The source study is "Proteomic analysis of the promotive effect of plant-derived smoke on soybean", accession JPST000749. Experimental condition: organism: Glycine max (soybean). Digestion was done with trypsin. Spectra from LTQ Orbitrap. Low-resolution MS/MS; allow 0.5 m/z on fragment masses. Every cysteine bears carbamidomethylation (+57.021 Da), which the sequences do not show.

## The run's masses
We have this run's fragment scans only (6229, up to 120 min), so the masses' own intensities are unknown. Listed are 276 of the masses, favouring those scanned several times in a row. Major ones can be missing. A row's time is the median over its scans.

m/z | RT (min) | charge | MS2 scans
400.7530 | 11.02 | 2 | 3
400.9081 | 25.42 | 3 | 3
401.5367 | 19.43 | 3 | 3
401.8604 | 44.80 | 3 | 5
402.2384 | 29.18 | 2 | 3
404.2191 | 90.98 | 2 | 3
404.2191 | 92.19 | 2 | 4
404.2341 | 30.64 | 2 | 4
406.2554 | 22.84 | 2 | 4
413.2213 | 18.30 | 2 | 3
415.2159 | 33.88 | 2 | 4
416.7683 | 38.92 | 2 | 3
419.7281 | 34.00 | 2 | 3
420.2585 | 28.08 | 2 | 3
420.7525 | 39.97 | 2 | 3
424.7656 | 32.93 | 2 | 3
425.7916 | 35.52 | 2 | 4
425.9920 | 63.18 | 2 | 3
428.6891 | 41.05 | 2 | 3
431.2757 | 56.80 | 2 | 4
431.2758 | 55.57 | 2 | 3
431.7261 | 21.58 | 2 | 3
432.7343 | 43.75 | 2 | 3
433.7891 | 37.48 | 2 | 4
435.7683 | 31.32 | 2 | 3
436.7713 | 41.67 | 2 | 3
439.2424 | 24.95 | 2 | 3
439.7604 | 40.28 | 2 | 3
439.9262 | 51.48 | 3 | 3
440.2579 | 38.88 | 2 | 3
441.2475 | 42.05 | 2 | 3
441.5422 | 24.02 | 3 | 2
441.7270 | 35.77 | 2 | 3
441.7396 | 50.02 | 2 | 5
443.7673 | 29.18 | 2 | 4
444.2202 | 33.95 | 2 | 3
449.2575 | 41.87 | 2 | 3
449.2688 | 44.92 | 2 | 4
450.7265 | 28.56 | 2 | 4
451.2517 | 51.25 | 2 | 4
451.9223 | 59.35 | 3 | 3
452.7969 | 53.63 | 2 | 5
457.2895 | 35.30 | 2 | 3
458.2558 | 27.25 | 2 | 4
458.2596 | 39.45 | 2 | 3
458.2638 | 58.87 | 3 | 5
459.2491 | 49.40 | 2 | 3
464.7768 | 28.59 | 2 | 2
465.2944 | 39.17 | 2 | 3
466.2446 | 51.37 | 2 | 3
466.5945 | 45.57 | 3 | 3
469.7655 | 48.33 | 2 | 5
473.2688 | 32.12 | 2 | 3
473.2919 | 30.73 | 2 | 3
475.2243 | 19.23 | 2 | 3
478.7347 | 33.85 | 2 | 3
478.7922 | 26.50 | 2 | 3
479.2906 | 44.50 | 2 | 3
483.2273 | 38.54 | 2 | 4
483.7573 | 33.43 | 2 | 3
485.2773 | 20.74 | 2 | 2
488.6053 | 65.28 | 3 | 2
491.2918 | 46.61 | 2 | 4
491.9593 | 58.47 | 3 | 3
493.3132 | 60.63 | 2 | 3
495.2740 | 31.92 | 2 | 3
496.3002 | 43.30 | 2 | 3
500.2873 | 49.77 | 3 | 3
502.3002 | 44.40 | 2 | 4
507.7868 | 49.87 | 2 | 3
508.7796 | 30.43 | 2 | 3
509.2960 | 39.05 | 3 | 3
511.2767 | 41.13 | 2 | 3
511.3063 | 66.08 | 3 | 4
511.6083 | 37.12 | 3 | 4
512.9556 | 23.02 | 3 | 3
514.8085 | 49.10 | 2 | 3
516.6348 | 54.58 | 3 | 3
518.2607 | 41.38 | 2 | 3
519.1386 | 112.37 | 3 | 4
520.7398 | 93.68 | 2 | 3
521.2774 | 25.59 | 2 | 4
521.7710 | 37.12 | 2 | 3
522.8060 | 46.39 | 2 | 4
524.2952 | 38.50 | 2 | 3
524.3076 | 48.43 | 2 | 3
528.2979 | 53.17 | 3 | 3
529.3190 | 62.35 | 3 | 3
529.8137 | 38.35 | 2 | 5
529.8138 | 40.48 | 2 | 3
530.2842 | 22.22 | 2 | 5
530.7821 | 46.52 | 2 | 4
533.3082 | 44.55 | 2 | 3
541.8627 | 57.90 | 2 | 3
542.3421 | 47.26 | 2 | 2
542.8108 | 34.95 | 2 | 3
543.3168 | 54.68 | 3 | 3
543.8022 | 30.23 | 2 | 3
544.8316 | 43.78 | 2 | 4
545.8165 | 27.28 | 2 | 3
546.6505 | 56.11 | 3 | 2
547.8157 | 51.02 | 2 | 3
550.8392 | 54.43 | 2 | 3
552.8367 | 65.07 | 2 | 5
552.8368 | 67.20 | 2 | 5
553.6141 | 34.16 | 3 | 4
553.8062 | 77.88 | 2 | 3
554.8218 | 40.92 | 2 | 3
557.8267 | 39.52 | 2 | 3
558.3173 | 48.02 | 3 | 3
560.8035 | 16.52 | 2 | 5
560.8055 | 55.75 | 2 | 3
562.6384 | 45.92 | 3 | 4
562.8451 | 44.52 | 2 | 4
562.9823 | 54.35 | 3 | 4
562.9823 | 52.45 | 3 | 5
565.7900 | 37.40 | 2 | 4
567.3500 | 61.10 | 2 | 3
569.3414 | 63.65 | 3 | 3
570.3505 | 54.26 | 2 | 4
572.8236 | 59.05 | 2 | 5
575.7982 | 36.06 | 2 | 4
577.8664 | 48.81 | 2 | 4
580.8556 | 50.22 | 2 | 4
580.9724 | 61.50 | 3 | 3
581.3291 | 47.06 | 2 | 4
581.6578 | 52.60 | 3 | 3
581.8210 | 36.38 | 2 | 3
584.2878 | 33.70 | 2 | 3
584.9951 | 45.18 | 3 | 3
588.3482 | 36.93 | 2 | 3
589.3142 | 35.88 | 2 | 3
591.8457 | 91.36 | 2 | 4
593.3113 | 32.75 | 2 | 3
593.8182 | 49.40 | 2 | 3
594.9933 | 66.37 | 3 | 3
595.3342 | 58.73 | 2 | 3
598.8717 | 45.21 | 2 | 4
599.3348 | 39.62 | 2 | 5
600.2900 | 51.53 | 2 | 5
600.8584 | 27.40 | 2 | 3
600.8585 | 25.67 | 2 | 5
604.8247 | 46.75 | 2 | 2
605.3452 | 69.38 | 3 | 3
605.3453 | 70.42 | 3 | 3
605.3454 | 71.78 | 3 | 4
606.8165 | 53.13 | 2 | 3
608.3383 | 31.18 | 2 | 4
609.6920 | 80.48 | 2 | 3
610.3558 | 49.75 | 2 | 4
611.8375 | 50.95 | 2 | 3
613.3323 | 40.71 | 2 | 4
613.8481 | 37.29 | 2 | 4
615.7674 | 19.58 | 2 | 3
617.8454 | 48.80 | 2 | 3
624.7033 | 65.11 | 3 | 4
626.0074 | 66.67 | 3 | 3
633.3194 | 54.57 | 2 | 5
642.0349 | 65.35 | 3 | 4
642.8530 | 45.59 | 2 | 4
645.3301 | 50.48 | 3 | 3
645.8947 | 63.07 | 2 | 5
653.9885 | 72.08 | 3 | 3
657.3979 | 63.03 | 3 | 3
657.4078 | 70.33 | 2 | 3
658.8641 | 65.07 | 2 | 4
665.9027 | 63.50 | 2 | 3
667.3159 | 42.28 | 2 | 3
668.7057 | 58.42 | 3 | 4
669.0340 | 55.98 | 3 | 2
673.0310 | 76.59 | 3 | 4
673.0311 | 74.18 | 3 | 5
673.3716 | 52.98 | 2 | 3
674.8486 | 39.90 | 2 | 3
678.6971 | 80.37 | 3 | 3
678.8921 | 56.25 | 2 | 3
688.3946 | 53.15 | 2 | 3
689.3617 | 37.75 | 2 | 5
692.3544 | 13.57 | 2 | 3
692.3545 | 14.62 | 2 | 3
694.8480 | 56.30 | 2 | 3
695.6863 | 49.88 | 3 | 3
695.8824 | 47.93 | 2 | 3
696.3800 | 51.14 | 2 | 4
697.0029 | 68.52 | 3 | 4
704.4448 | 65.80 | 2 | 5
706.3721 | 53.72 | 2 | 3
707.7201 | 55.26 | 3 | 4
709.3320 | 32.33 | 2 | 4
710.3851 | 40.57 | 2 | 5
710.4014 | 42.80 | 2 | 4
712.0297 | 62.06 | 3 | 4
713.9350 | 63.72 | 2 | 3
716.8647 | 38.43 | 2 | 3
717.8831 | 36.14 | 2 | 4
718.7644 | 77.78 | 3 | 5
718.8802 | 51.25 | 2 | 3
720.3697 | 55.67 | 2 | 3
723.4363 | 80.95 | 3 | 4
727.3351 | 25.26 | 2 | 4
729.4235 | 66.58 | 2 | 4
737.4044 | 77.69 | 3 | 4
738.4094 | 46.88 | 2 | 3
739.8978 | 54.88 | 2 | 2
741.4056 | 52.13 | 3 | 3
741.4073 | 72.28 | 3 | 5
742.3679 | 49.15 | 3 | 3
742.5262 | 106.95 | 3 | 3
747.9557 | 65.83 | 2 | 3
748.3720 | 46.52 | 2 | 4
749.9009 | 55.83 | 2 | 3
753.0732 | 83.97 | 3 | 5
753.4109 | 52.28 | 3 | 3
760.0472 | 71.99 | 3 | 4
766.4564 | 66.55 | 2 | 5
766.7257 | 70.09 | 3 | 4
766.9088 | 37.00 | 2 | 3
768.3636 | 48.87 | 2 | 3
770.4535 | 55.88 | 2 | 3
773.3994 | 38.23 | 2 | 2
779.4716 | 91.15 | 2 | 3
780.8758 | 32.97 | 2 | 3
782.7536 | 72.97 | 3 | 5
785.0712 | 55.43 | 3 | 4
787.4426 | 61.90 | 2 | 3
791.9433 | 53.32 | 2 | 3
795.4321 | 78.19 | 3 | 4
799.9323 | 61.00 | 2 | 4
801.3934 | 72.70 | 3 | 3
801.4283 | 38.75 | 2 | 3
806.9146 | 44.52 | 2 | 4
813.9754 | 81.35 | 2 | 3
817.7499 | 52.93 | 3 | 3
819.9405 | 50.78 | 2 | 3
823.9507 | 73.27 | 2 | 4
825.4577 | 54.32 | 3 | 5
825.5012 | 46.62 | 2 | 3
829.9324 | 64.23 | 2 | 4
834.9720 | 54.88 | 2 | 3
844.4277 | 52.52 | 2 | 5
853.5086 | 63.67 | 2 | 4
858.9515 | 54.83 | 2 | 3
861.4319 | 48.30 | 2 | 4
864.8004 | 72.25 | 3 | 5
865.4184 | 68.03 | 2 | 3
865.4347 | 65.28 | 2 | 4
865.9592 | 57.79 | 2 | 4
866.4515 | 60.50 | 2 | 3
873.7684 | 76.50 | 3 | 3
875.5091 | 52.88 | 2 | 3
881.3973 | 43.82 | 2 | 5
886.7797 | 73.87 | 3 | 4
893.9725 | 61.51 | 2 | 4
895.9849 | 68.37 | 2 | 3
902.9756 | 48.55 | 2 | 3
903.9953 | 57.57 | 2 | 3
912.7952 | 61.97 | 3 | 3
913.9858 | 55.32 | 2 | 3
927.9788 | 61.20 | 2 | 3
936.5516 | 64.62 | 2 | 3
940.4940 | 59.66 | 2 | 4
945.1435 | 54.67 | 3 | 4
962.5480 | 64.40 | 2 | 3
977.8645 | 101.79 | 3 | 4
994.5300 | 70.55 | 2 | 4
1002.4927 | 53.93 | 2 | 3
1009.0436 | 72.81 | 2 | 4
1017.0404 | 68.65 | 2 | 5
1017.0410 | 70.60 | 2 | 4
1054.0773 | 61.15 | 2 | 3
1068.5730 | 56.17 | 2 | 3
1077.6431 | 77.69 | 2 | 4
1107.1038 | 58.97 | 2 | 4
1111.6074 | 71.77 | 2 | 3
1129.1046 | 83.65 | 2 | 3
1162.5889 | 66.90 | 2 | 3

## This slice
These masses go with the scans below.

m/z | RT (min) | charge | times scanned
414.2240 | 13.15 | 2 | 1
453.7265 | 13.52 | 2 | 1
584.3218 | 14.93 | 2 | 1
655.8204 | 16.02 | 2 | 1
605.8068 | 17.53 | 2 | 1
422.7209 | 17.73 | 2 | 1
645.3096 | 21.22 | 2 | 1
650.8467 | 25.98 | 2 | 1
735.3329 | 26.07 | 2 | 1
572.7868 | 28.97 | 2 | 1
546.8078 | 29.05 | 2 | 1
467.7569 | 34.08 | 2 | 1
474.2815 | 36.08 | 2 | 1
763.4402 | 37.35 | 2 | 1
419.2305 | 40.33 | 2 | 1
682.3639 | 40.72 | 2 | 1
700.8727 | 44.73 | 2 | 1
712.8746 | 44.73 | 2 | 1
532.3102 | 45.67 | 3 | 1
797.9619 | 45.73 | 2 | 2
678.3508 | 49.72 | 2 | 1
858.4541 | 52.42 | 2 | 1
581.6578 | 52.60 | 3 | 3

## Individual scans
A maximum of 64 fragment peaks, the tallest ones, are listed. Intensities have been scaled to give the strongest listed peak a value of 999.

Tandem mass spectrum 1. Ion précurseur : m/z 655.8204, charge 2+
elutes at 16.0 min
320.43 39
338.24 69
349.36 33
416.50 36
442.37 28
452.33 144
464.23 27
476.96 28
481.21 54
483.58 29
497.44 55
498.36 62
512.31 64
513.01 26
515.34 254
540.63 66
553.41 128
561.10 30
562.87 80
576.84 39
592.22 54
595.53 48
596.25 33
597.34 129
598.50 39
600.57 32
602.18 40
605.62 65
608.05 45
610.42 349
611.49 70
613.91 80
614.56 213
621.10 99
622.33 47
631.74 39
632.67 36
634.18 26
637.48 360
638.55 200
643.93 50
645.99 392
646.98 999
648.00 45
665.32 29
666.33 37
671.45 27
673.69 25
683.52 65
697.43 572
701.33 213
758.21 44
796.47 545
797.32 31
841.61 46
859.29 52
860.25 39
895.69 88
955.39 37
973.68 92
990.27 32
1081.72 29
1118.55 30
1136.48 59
What each peak is:
  338.24 y2
  452.33 y3
  553.41 y4
  610.42 y5
  697.43 y6
  796.47 y7
  895.69 y8
  562.87 y10^2
  515.34 b5
  614.56 b6
  701.33 b7
  973.68 b10
  498.36 b5-NH3
  597.34 b6-NH3
  683.52 b7-H2O
  1118.55 b11-H2O
  646.98 prec-H2O^2
  598.50 b6-NH3 isotope
  611.49 y5 isotope
  797.32 y7 isotope
Ranked matches: {"GETQVVSGTNYR": "99%"}

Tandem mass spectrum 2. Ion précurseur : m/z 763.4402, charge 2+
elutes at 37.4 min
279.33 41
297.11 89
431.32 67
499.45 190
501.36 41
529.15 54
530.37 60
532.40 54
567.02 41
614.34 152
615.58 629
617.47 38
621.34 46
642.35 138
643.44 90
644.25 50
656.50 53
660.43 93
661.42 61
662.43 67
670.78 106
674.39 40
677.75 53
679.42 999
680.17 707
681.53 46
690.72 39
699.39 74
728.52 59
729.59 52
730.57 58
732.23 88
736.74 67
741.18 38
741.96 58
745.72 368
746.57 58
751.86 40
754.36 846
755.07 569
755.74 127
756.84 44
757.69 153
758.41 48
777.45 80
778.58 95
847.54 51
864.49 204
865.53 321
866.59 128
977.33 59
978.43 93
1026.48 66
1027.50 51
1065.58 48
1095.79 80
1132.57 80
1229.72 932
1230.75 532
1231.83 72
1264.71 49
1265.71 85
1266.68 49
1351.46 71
What each peak is:
  431.32 y4
  530.37 y5
  847.54 y8
  1132.57 y11
  1229.72 y12
  615.58 y12^2
  297.11 b3
  1265.71 b13
  660.43 y6-NH3
  662.43 b7-NH3
  978.43 b10-H2O
  679.42 b7 or y13^2
  754.36 prec-H2O^2
  1230.75 y12 isotope
  1266.68 b13 isotope
Ranked matches: {"APKPPSTGLFVGLNK": "99%"}

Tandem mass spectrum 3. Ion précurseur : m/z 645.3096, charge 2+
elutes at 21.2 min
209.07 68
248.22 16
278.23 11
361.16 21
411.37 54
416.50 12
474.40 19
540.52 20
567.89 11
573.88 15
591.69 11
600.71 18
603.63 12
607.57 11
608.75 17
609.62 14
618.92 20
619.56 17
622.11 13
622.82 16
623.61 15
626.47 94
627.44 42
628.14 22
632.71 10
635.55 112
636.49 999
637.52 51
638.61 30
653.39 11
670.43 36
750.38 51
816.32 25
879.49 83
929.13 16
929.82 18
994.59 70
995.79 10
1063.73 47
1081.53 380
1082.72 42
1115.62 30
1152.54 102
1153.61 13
What each peak is:
  361.16 y3
  750.38 y6
  879.49 y7
  994.59 y8
  1081.53 y9
  1152.54 y10
  209.07 b2
  411.37 b4
  816.32 b7
  1115.62 b10
  1063.73 y9-H2O
  635.55 b6-H2O
  636.49 prec-H2O^2
  995.79 y8 isotope
  1082.72 y9 isotope
  1153.61 y10 isotope
Ranked matches: {"HASDEIYLGER": "50%", "HASDELYLGER": "50%"}
These differ only by I and L, which have the same mass.

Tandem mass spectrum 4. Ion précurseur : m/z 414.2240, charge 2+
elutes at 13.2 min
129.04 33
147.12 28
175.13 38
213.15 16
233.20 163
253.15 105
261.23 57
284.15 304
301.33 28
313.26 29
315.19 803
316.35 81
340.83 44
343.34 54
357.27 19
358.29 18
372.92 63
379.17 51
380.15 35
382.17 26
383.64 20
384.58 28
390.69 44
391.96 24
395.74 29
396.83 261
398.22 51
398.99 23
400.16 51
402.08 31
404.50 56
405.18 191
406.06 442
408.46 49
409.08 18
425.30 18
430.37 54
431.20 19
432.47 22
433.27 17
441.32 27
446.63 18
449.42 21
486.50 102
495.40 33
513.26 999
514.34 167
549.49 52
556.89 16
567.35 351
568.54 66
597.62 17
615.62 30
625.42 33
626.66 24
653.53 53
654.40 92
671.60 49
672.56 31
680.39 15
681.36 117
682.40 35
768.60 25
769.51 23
What each peak is:
  147.12 y1
  315.19 y3
  567.35 y5
  284.15 y5^2
  261.23 b2
  398.22 b3
  513.26 b4
  681.36 b6
  233.20 a2
  405.18 prec-H2O^2
  406.06 prec-NH3^2
  514.34 b4 isotope
  568.54 y5 isotope
  682.40 b6 isotope
Ranked matches: {"FLHDPAK": "98%"}

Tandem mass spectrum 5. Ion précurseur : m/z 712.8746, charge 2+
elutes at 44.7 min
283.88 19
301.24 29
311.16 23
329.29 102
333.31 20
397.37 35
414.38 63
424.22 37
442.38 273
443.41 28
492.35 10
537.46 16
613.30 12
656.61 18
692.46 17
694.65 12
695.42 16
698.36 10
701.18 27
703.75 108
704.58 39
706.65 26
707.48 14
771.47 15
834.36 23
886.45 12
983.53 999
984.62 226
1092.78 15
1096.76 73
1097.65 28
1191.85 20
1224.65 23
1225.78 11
What each peak is:
  333.31 y3
  537.46 y5
  983.53 y9
  1096.76 y10
  1224.65 y12
  329.29 b4
  442.38 b5
  311.16 b4-H2O
  424.22 b5-H2O
  301.24 a4
  414.38 a5
  703.75 prec-H2O^2
  443.41 b5 isotope
  984.62 y9 isotope
  1097.65 y10 isotope
  1225.78 y12 isotope
Ranked matches: {"ISGAIPDSFGFVSK": "99%"}

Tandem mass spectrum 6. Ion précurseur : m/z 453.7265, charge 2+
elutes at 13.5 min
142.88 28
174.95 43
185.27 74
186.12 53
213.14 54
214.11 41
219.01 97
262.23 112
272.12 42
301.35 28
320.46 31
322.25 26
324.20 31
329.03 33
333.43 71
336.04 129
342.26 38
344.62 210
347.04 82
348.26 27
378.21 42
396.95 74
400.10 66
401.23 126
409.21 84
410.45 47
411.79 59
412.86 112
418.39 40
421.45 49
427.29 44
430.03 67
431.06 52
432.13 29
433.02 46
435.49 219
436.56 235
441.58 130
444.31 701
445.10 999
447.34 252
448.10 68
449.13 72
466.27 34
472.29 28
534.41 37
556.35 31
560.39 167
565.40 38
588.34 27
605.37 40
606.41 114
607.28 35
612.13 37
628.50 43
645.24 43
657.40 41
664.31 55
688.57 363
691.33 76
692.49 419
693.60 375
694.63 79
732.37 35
What each peak is:
  262.23 y2
  447.34 y4
  560.39 y5
  688.57 y6
  344.62 y6^2
  219.01 b2
  347.04 b3
  645.24 b6
  732.37 b7
  401.23 y7-H2O^2
  556.35 b5-H2O
  445.10 prec-H2O^2
Ranked matches: {"SMQLNASR": "99%"}

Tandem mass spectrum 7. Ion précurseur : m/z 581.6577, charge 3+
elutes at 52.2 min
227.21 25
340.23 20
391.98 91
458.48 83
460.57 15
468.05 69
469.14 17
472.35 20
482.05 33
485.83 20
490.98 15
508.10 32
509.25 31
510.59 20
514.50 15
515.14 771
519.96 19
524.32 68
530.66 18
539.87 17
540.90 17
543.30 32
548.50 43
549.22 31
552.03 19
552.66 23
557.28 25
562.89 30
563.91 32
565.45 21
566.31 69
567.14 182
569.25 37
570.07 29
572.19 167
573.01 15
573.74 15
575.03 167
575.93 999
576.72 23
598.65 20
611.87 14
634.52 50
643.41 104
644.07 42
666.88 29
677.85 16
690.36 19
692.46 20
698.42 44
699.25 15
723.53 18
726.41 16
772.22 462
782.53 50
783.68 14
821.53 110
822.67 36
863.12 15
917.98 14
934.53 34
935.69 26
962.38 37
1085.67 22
What each peak is:
  458.48 y4
  391.98 y7^2
  666.88 y11^2
  772.22 y13^2
  515.14 y13^3
  548.50 b5
  643.41 b11^2
  575.93 prec-H2O^3
Ranked matches: {"VTPLHFQHPLDPLTK": "99%"}

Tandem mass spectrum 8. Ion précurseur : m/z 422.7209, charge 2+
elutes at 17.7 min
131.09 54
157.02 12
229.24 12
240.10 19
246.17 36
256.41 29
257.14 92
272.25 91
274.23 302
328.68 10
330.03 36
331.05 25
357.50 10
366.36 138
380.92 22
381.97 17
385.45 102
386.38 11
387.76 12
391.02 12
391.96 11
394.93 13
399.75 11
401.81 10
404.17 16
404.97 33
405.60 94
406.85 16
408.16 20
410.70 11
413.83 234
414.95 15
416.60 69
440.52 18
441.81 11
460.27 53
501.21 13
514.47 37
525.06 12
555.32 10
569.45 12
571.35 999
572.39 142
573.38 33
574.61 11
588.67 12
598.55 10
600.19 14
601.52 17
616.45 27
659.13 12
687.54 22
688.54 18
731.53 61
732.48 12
What each peak is:
  272.25 y2
  385.45 y3
  514.47 y4
  571.35 y5
  731.53 y6
  366.36 y6^2
  274.23 b2
  460.27 b4
  246.17 a2
  413.83 prec-H2O^2
  386.38 y3 isotope
  572.39 y5 isotope
  732.48 y6 isotope
Ranked matches: {"LCGEIPR": "95%"}

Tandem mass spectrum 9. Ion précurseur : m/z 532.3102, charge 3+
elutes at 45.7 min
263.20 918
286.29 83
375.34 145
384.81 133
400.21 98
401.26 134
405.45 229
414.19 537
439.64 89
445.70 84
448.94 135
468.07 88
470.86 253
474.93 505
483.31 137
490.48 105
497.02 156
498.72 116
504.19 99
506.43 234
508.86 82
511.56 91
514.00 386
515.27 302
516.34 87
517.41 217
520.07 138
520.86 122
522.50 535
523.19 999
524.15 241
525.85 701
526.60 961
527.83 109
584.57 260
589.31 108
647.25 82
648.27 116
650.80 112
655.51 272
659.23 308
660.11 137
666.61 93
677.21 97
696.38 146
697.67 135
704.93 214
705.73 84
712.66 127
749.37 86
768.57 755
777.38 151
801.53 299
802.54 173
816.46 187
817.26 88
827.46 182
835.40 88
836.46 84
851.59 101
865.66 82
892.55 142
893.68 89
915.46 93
What each peak is:
  584.57 y6
  768.57 y8
  384.81 y8^2
  400.21 b4
  827.46 b8
  414.19 b8^2
  470.86 b9^2
  506.43 b10^2
  286.29 b3 or y3-NH3
  655.51 y7 or y13^2
  696.38 b7-H2O or b14^2
  526.60 prec-H2O^3
Ranked matches: {"AVDNVNTIIAPALVGK": "75%", "anything else": "25%"}

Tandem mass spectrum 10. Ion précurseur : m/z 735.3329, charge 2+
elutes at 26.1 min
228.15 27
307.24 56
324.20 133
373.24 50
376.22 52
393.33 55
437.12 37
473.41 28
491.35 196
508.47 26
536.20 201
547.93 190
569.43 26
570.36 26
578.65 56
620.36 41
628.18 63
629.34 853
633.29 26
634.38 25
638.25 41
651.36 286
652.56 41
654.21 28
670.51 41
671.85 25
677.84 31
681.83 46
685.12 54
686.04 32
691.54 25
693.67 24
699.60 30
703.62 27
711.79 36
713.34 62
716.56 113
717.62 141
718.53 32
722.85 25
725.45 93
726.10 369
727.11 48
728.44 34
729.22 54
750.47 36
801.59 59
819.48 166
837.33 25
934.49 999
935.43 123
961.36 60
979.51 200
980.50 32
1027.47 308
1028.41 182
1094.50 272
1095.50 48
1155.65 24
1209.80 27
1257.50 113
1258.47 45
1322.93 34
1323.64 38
What each peak is:
  307.24 y2
  491.35 y4
  651.36 y5
  750.47 y6
  837.33 y7
  934.49 y8
  1094.50 y9
  547.93 y9^2
  1257.50 y10
  629.34 y10^2
  536.20 b4
  819.48 b7
  979.51 b8
  1323.64 b11
  801.59 b7-H2O
  508.47 a4
  726.10 prec-H2O^2
  652.56 y5 isotope
  935.43 y8 isotope
  980.50 b8 isotope
  1095.50 y9 isotope
  1258.47 y10 isotope
Ranked matches: {"LVYCPSVCPSCK": "99%"}

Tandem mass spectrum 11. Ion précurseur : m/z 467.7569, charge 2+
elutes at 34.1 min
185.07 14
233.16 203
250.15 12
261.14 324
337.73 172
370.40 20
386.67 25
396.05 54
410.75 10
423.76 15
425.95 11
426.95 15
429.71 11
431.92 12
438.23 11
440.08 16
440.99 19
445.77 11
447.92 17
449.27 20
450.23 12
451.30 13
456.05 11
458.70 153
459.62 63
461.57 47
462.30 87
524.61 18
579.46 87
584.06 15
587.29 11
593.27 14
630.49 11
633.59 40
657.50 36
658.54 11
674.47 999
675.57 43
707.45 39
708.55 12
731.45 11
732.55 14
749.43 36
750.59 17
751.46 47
What each peak is: none
Ranked matches: unassigned

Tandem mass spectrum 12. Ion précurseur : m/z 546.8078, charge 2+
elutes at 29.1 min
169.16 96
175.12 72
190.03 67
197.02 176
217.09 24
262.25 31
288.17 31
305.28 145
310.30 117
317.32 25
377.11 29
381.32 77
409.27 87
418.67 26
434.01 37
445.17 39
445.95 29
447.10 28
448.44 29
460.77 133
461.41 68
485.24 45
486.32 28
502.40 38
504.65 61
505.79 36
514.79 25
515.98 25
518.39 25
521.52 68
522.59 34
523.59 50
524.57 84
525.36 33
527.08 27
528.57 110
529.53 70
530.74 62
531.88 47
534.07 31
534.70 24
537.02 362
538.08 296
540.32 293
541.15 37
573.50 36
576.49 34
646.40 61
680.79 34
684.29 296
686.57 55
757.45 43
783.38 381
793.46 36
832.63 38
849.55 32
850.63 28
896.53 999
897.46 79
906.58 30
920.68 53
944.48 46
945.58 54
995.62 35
What each peak is:
  684.29 y5
  783.38 y6
  896.53 y7
  995.62 y8
  197.02 b2
  310.30 b3
  409.27 b4
  686.57 b6
  849.55 b7
  169.16 a2
  897.46 y7 isotope
Ranked matches: {"PVIVYNYPK": "99%"}

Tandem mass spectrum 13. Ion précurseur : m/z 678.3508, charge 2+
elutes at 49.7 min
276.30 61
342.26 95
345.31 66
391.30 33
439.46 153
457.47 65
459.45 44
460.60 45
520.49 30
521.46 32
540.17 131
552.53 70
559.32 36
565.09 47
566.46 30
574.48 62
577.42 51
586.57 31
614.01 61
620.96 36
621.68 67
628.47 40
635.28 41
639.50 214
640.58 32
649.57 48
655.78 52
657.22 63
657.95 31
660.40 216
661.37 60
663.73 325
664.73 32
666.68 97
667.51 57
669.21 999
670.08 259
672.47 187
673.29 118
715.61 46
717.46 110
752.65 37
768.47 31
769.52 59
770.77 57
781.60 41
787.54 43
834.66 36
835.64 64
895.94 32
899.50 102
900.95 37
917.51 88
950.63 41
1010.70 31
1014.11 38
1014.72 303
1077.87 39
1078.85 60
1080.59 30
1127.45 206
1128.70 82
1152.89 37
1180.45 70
What each peak is:
  276.30 y2
  439.46 y3
  552.53 y4
  639.50 y5
  752.65 y6
  1014.72 y8
  1127.45 y9
  342.26 b3
  457.47 b4
  717.46 b6
  917.51 b8
  1080.59 b9
  787.54 b7-NH3
  899.50 y7 or b8-H2O
  669.21 prec-H2O^2
  640.58 y5 isotope
Ranked matches: {"NNIDFLSLYTR": "99%"}

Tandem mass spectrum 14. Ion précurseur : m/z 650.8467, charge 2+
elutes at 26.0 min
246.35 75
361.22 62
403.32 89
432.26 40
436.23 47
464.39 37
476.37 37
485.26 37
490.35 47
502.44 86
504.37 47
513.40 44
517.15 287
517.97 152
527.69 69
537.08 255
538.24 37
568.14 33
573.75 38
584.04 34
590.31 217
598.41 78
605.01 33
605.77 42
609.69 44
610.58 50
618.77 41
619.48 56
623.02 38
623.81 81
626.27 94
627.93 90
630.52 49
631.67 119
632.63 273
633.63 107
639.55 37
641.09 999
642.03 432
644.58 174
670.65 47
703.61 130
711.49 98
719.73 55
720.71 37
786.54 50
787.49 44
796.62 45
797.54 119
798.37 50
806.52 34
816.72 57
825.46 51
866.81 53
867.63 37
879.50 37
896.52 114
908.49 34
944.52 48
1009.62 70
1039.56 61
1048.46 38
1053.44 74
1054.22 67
What each peak is:
  361.22 y3
  476.37 y4
  590.31 y5
  703.61 y6
  944.52 y8
  537.08 y9^2
  485.26 b4
  598.41 b5
  711.49 b6
  825.46 b7
  1039.56 b9
  797.54 a7
Ranked matches: {"VEQQLINDVSR": "99%"}

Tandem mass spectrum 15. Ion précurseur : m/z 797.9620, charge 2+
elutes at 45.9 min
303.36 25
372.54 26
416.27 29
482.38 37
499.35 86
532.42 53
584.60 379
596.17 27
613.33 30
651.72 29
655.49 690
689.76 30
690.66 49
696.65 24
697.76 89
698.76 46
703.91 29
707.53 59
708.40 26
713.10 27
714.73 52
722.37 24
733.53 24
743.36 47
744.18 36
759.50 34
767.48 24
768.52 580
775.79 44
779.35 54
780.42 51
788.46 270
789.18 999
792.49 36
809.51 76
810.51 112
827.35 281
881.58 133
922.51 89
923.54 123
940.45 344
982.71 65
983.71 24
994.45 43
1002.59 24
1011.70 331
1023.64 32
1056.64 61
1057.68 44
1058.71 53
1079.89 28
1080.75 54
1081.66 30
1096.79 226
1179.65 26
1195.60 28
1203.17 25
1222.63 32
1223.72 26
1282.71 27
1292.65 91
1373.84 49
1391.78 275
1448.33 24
What each peak is:
  303.36 y3
  416.27 y4
  584.60 y6
  655.49 y7
  768.52 y8
  881.58 y9
  982.71 y10
  1096.79 y11
  713.10 y14^2
  499.35 b5
  613.33 b6
  827.35 b8
  940.45 b9
  1011.70 b10
  1179.65 b12
  1292.65 b13
  1391.78 b14
  482.38 b5-NH3
  596.17 b6-NH3
  809.51 b8-H2O
  810.51 b8-NH3
  922.51 b9-H2O
  923.54 b9-NH3
  994.45 b10-NH3
  1373.84 b14-H2O
  789.18 prec-H2O^2
  983.71 y10 isotope
Ranked matches: {"AVDNVNTIIAPALVGK": "99%"}

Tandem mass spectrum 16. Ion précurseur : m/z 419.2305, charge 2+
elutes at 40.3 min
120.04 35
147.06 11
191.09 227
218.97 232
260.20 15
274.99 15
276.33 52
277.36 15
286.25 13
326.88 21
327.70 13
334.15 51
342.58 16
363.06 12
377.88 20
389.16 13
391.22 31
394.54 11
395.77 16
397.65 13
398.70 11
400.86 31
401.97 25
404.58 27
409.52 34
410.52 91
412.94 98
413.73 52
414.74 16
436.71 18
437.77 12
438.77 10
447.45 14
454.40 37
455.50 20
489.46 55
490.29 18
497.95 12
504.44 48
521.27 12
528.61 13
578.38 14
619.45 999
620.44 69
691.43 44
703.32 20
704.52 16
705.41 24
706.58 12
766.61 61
What each peak is:
  391.22 y3
  504.44 y4
  619.45 y5
  766.61 y6
  218.97 b2
  334.15 b3
  691.43 b6
  191.09 a2
  410.52 prec-H2O^2
  120.04 immonium F
  620.44 y5 isotope
Ranked matches: {"AFDLMLK": "99%"}

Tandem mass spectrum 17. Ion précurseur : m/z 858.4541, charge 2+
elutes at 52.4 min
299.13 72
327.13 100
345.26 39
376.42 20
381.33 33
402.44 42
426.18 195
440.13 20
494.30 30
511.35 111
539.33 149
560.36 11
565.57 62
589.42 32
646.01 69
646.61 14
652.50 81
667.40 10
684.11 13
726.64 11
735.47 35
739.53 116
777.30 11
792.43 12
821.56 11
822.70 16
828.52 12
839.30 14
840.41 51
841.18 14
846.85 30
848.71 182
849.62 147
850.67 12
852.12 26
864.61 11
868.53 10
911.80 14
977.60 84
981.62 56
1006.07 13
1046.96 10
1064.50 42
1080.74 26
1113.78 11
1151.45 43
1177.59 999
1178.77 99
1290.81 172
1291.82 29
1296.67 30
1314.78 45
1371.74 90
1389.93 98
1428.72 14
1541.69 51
What each peak is:
  345.26 y3
  402.44 y4
  565.57 y5
  652.50 y6
  739.53 y7
  981.62 y9
  1080.74 y10
  1177.59 y11
  589.42 y11^2
  1290.81 y12
  646.01 y12^2
  1389.93 y13
  327.13 b2
  426.18 b3
  539.33 b4
  735.47 b6
  848.71 b7
  977.60 b8
  1064.50 b9
  1151.45 b10
  1314.78 b11
  1371.74 b12
  1541.69 b14
  1296.67 b11-H2O
  299.13 a2
  511.35 a4
  1178.77 y11 isotope
  1291.82 y12 isotope
Ranked matches: {"YYVLPVIESSYGGIR": "99%"}

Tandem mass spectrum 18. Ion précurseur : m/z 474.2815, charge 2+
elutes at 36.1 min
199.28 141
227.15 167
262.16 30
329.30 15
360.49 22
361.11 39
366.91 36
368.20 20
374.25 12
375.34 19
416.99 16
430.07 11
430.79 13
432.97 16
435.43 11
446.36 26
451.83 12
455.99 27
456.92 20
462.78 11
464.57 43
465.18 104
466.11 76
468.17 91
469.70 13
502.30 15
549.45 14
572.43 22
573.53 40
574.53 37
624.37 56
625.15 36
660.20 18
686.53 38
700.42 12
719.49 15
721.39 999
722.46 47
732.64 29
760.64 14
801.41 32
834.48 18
What each peak is:
  262.16 y2
  446.36 y4
  721.39 y6
  227.15 b2
  573.53 b5
  686.53 b6
  801.41 b7
  199.28 a2
  465.18 prec-H2O^2
  722.46 y6 isotope
Ranked matches: {"LIFQAIDK": "99%"}

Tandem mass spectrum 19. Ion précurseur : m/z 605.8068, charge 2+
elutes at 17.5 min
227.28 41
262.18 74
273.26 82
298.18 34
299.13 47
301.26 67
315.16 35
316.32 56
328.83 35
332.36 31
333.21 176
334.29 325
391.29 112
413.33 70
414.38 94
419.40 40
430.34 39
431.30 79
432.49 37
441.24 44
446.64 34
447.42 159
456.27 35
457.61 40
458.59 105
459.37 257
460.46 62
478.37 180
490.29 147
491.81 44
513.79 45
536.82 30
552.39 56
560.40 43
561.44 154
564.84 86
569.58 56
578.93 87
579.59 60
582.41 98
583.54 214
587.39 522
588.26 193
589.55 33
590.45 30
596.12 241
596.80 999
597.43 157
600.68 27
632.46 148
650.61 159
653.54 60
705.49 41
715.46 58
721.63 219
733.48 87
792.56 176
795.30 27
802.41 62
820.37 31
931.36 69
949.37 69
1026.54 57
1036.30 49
What each peak is:
  262.18 y2
  391.29 y3
  478.37 y4
  650.61 y6
  721.63 y7
  792.56 y8
  1026.54 y10
  419.40 b4
  490.29 b5
  561.44 b6
  632.46 b7
  733.48 b8
  715.46 b8-H2O
  705.49 a8
  596.80 prec-H2O^2
Ranked matches: {"LAAYAAATSESR": "99%"}

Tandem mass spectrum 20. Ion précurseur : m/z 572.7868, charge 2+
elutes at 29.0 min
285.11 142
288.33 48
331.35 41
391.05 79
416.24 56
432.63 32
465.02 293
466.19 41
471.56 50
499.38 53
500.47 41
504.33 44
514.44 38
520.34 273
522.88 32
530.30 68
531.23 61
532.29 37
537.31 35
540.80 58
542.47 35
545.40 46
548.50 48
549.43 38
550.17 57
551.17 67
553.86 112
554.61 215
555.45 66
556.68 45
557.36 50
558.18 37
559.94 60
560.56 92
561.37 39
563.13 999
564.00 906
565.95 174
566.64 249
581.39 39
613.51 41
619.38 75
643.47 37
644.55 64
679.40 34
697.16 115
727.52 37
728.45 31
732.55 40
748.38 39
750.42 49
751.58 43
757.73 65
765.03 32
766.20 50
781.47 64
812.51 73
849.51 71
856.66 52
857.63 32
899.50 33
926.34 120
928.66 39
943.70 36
What each peak is:
  581.39 b6
  926.34 b9
Ranked matches: {"PVVVADCGQLS": "98%"}

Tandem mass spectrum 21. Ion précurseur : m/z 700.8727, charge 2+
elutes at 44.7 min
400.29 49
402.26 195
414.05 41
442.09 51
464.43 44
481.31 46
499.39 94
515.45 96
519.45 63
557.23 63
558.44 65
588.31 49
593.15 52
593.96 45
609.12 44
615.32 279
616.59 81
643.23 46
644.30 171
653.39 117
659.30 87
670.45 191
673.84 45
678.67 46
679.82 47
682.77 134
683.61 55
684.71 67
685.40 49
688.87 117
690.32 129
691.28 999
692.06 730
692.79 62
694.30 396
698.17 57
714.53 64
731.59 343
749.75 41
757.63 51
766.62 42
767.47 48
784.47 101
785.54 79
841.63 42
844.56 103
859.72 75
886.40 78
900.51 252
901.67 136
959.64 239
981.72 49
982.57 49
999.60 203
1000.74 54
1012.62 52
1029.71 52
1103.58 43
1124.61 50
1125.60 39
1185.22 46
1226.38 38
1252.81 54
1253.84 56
What each peak is:
  402.26 y3
  515.45 y4
  644.30 y5
  731.59 y6
  844.56 y7
  959.64 y8
  670.45 b6
  999.60 b9
  714.53 y6-NH3
  653.39 b6-NH3
  982.57 b9-NH3
  1000.74 b9 isotope
Ranked matches: {"VDNLDLSELNLR": "99%"}

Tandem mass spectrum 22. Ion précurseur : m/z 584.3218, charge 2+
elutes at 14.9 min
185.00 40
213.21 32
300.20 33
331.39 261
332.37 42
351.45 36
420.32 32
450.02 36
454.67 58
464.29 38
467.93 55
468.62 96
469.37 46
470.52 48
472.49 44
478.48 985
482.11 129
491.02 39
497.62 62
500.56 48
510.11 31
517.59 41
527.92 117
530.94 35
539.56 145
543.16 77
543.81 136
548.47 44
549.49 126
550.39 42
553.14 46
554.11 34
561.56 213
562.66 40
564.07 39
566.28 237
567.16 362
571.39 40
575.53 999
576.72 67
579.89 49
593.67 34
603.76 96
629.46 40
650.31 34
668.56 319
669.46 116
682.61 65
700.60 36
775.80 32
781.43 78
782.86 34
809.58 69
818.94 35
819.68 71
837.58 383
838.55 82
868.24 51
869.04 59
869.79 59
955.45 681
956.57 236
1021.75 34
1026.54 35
What each peak is:
  331.39 y3
  468.62 y4
  539.56 y5
  668.56 y6
  955.45 y9
  478.48 y9^2
  527.92 y10^2
  213.21 b2
  500.56 b5
  629.46 b6
  700.60 b7
  837.58 b8
  1021.75 b10
  682.61 b7-H2O
  819.68 b8-H2O
  472.49 a5
  575.53 prec-H2O^2
  669.46 y6 isotope
  838.55 b8 isotope
  956.57 y9 isotope
Ranked matches: {"LVSSIEAHPSK": "99%"}

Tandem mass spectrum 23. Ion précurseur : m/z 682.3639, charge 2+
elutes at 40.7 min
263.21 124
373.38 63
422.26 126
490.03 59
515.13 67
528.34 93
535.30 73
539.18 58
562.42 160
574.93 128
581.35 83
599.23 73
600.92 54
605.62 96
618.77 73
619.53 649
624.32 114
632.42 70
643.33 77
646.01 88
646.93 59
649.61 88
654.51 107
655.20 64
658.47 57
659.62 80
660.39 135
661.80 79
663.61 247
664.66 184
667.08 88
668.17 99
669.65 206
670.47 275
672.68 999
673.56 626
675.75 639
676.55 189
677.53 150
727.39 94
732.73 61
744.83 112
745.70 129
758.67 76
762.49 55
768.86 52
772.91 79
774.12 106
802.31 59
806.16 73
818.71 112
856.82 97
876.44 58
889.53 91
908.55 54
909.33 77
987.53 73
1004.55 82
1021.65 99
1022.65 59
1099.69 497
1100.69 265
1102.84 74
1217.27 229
What each peak is:
  562.42 y6
  619.53 y7
  1021.65 y11
  632.42 b7
  745.70 b8
  889.53 b10
  1004.55 b11
  1102.84 y12-H2O
  727.39 b8-H2O
  1022.65 y11 isotope
Ranked matches: {"VGSVFAALGSDGGVK": "99%"}

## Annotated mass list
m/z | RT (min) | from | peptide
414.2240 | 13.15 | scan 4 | FLHDPAK
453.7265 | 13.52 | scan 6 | SMQLNASR
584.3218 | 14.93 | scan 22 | LVSSIEAHPSK
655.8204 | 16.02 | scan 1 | GETQVVSGTNYR
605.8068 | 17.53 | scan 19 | LAAYAAATSESR
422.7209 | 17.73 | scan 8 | LCGEIPR
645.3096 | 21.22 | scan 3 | HASDEIYLGER (I or L uncertain)
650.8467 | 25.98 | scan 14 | VEQQLINDVSR
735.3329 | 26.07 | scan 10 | LVYCPSVCPSCK
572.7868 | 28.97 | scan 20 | PVVVADCGQLS
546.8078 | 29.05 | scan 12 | PVIVYNYPK
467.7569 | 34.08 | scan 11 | not assigned
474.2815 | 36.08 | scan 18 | LIFQAIDK
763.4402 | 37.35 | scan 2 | APKPPSTGLFVGLNK
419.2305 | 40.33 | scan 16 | AFDLMLK
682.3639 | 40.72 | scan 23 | VGSVFAALGSDGGVK
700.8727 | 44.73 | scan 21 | VDNLDLSELNLR
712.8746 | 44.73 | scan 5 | ISGAIPDSFGFVSK
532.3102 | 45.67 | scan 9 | AVDNVNTIIAPALVGK (uncertain)
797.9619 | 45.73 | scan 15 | AVDNVNTIIAPALVGK
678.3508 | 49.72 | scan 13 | NNIDFLSLYTR
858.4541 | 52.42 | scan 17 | YYVLPVIESSYGGIR
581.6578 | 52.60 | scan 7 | VTPLHFQHPLDPLTK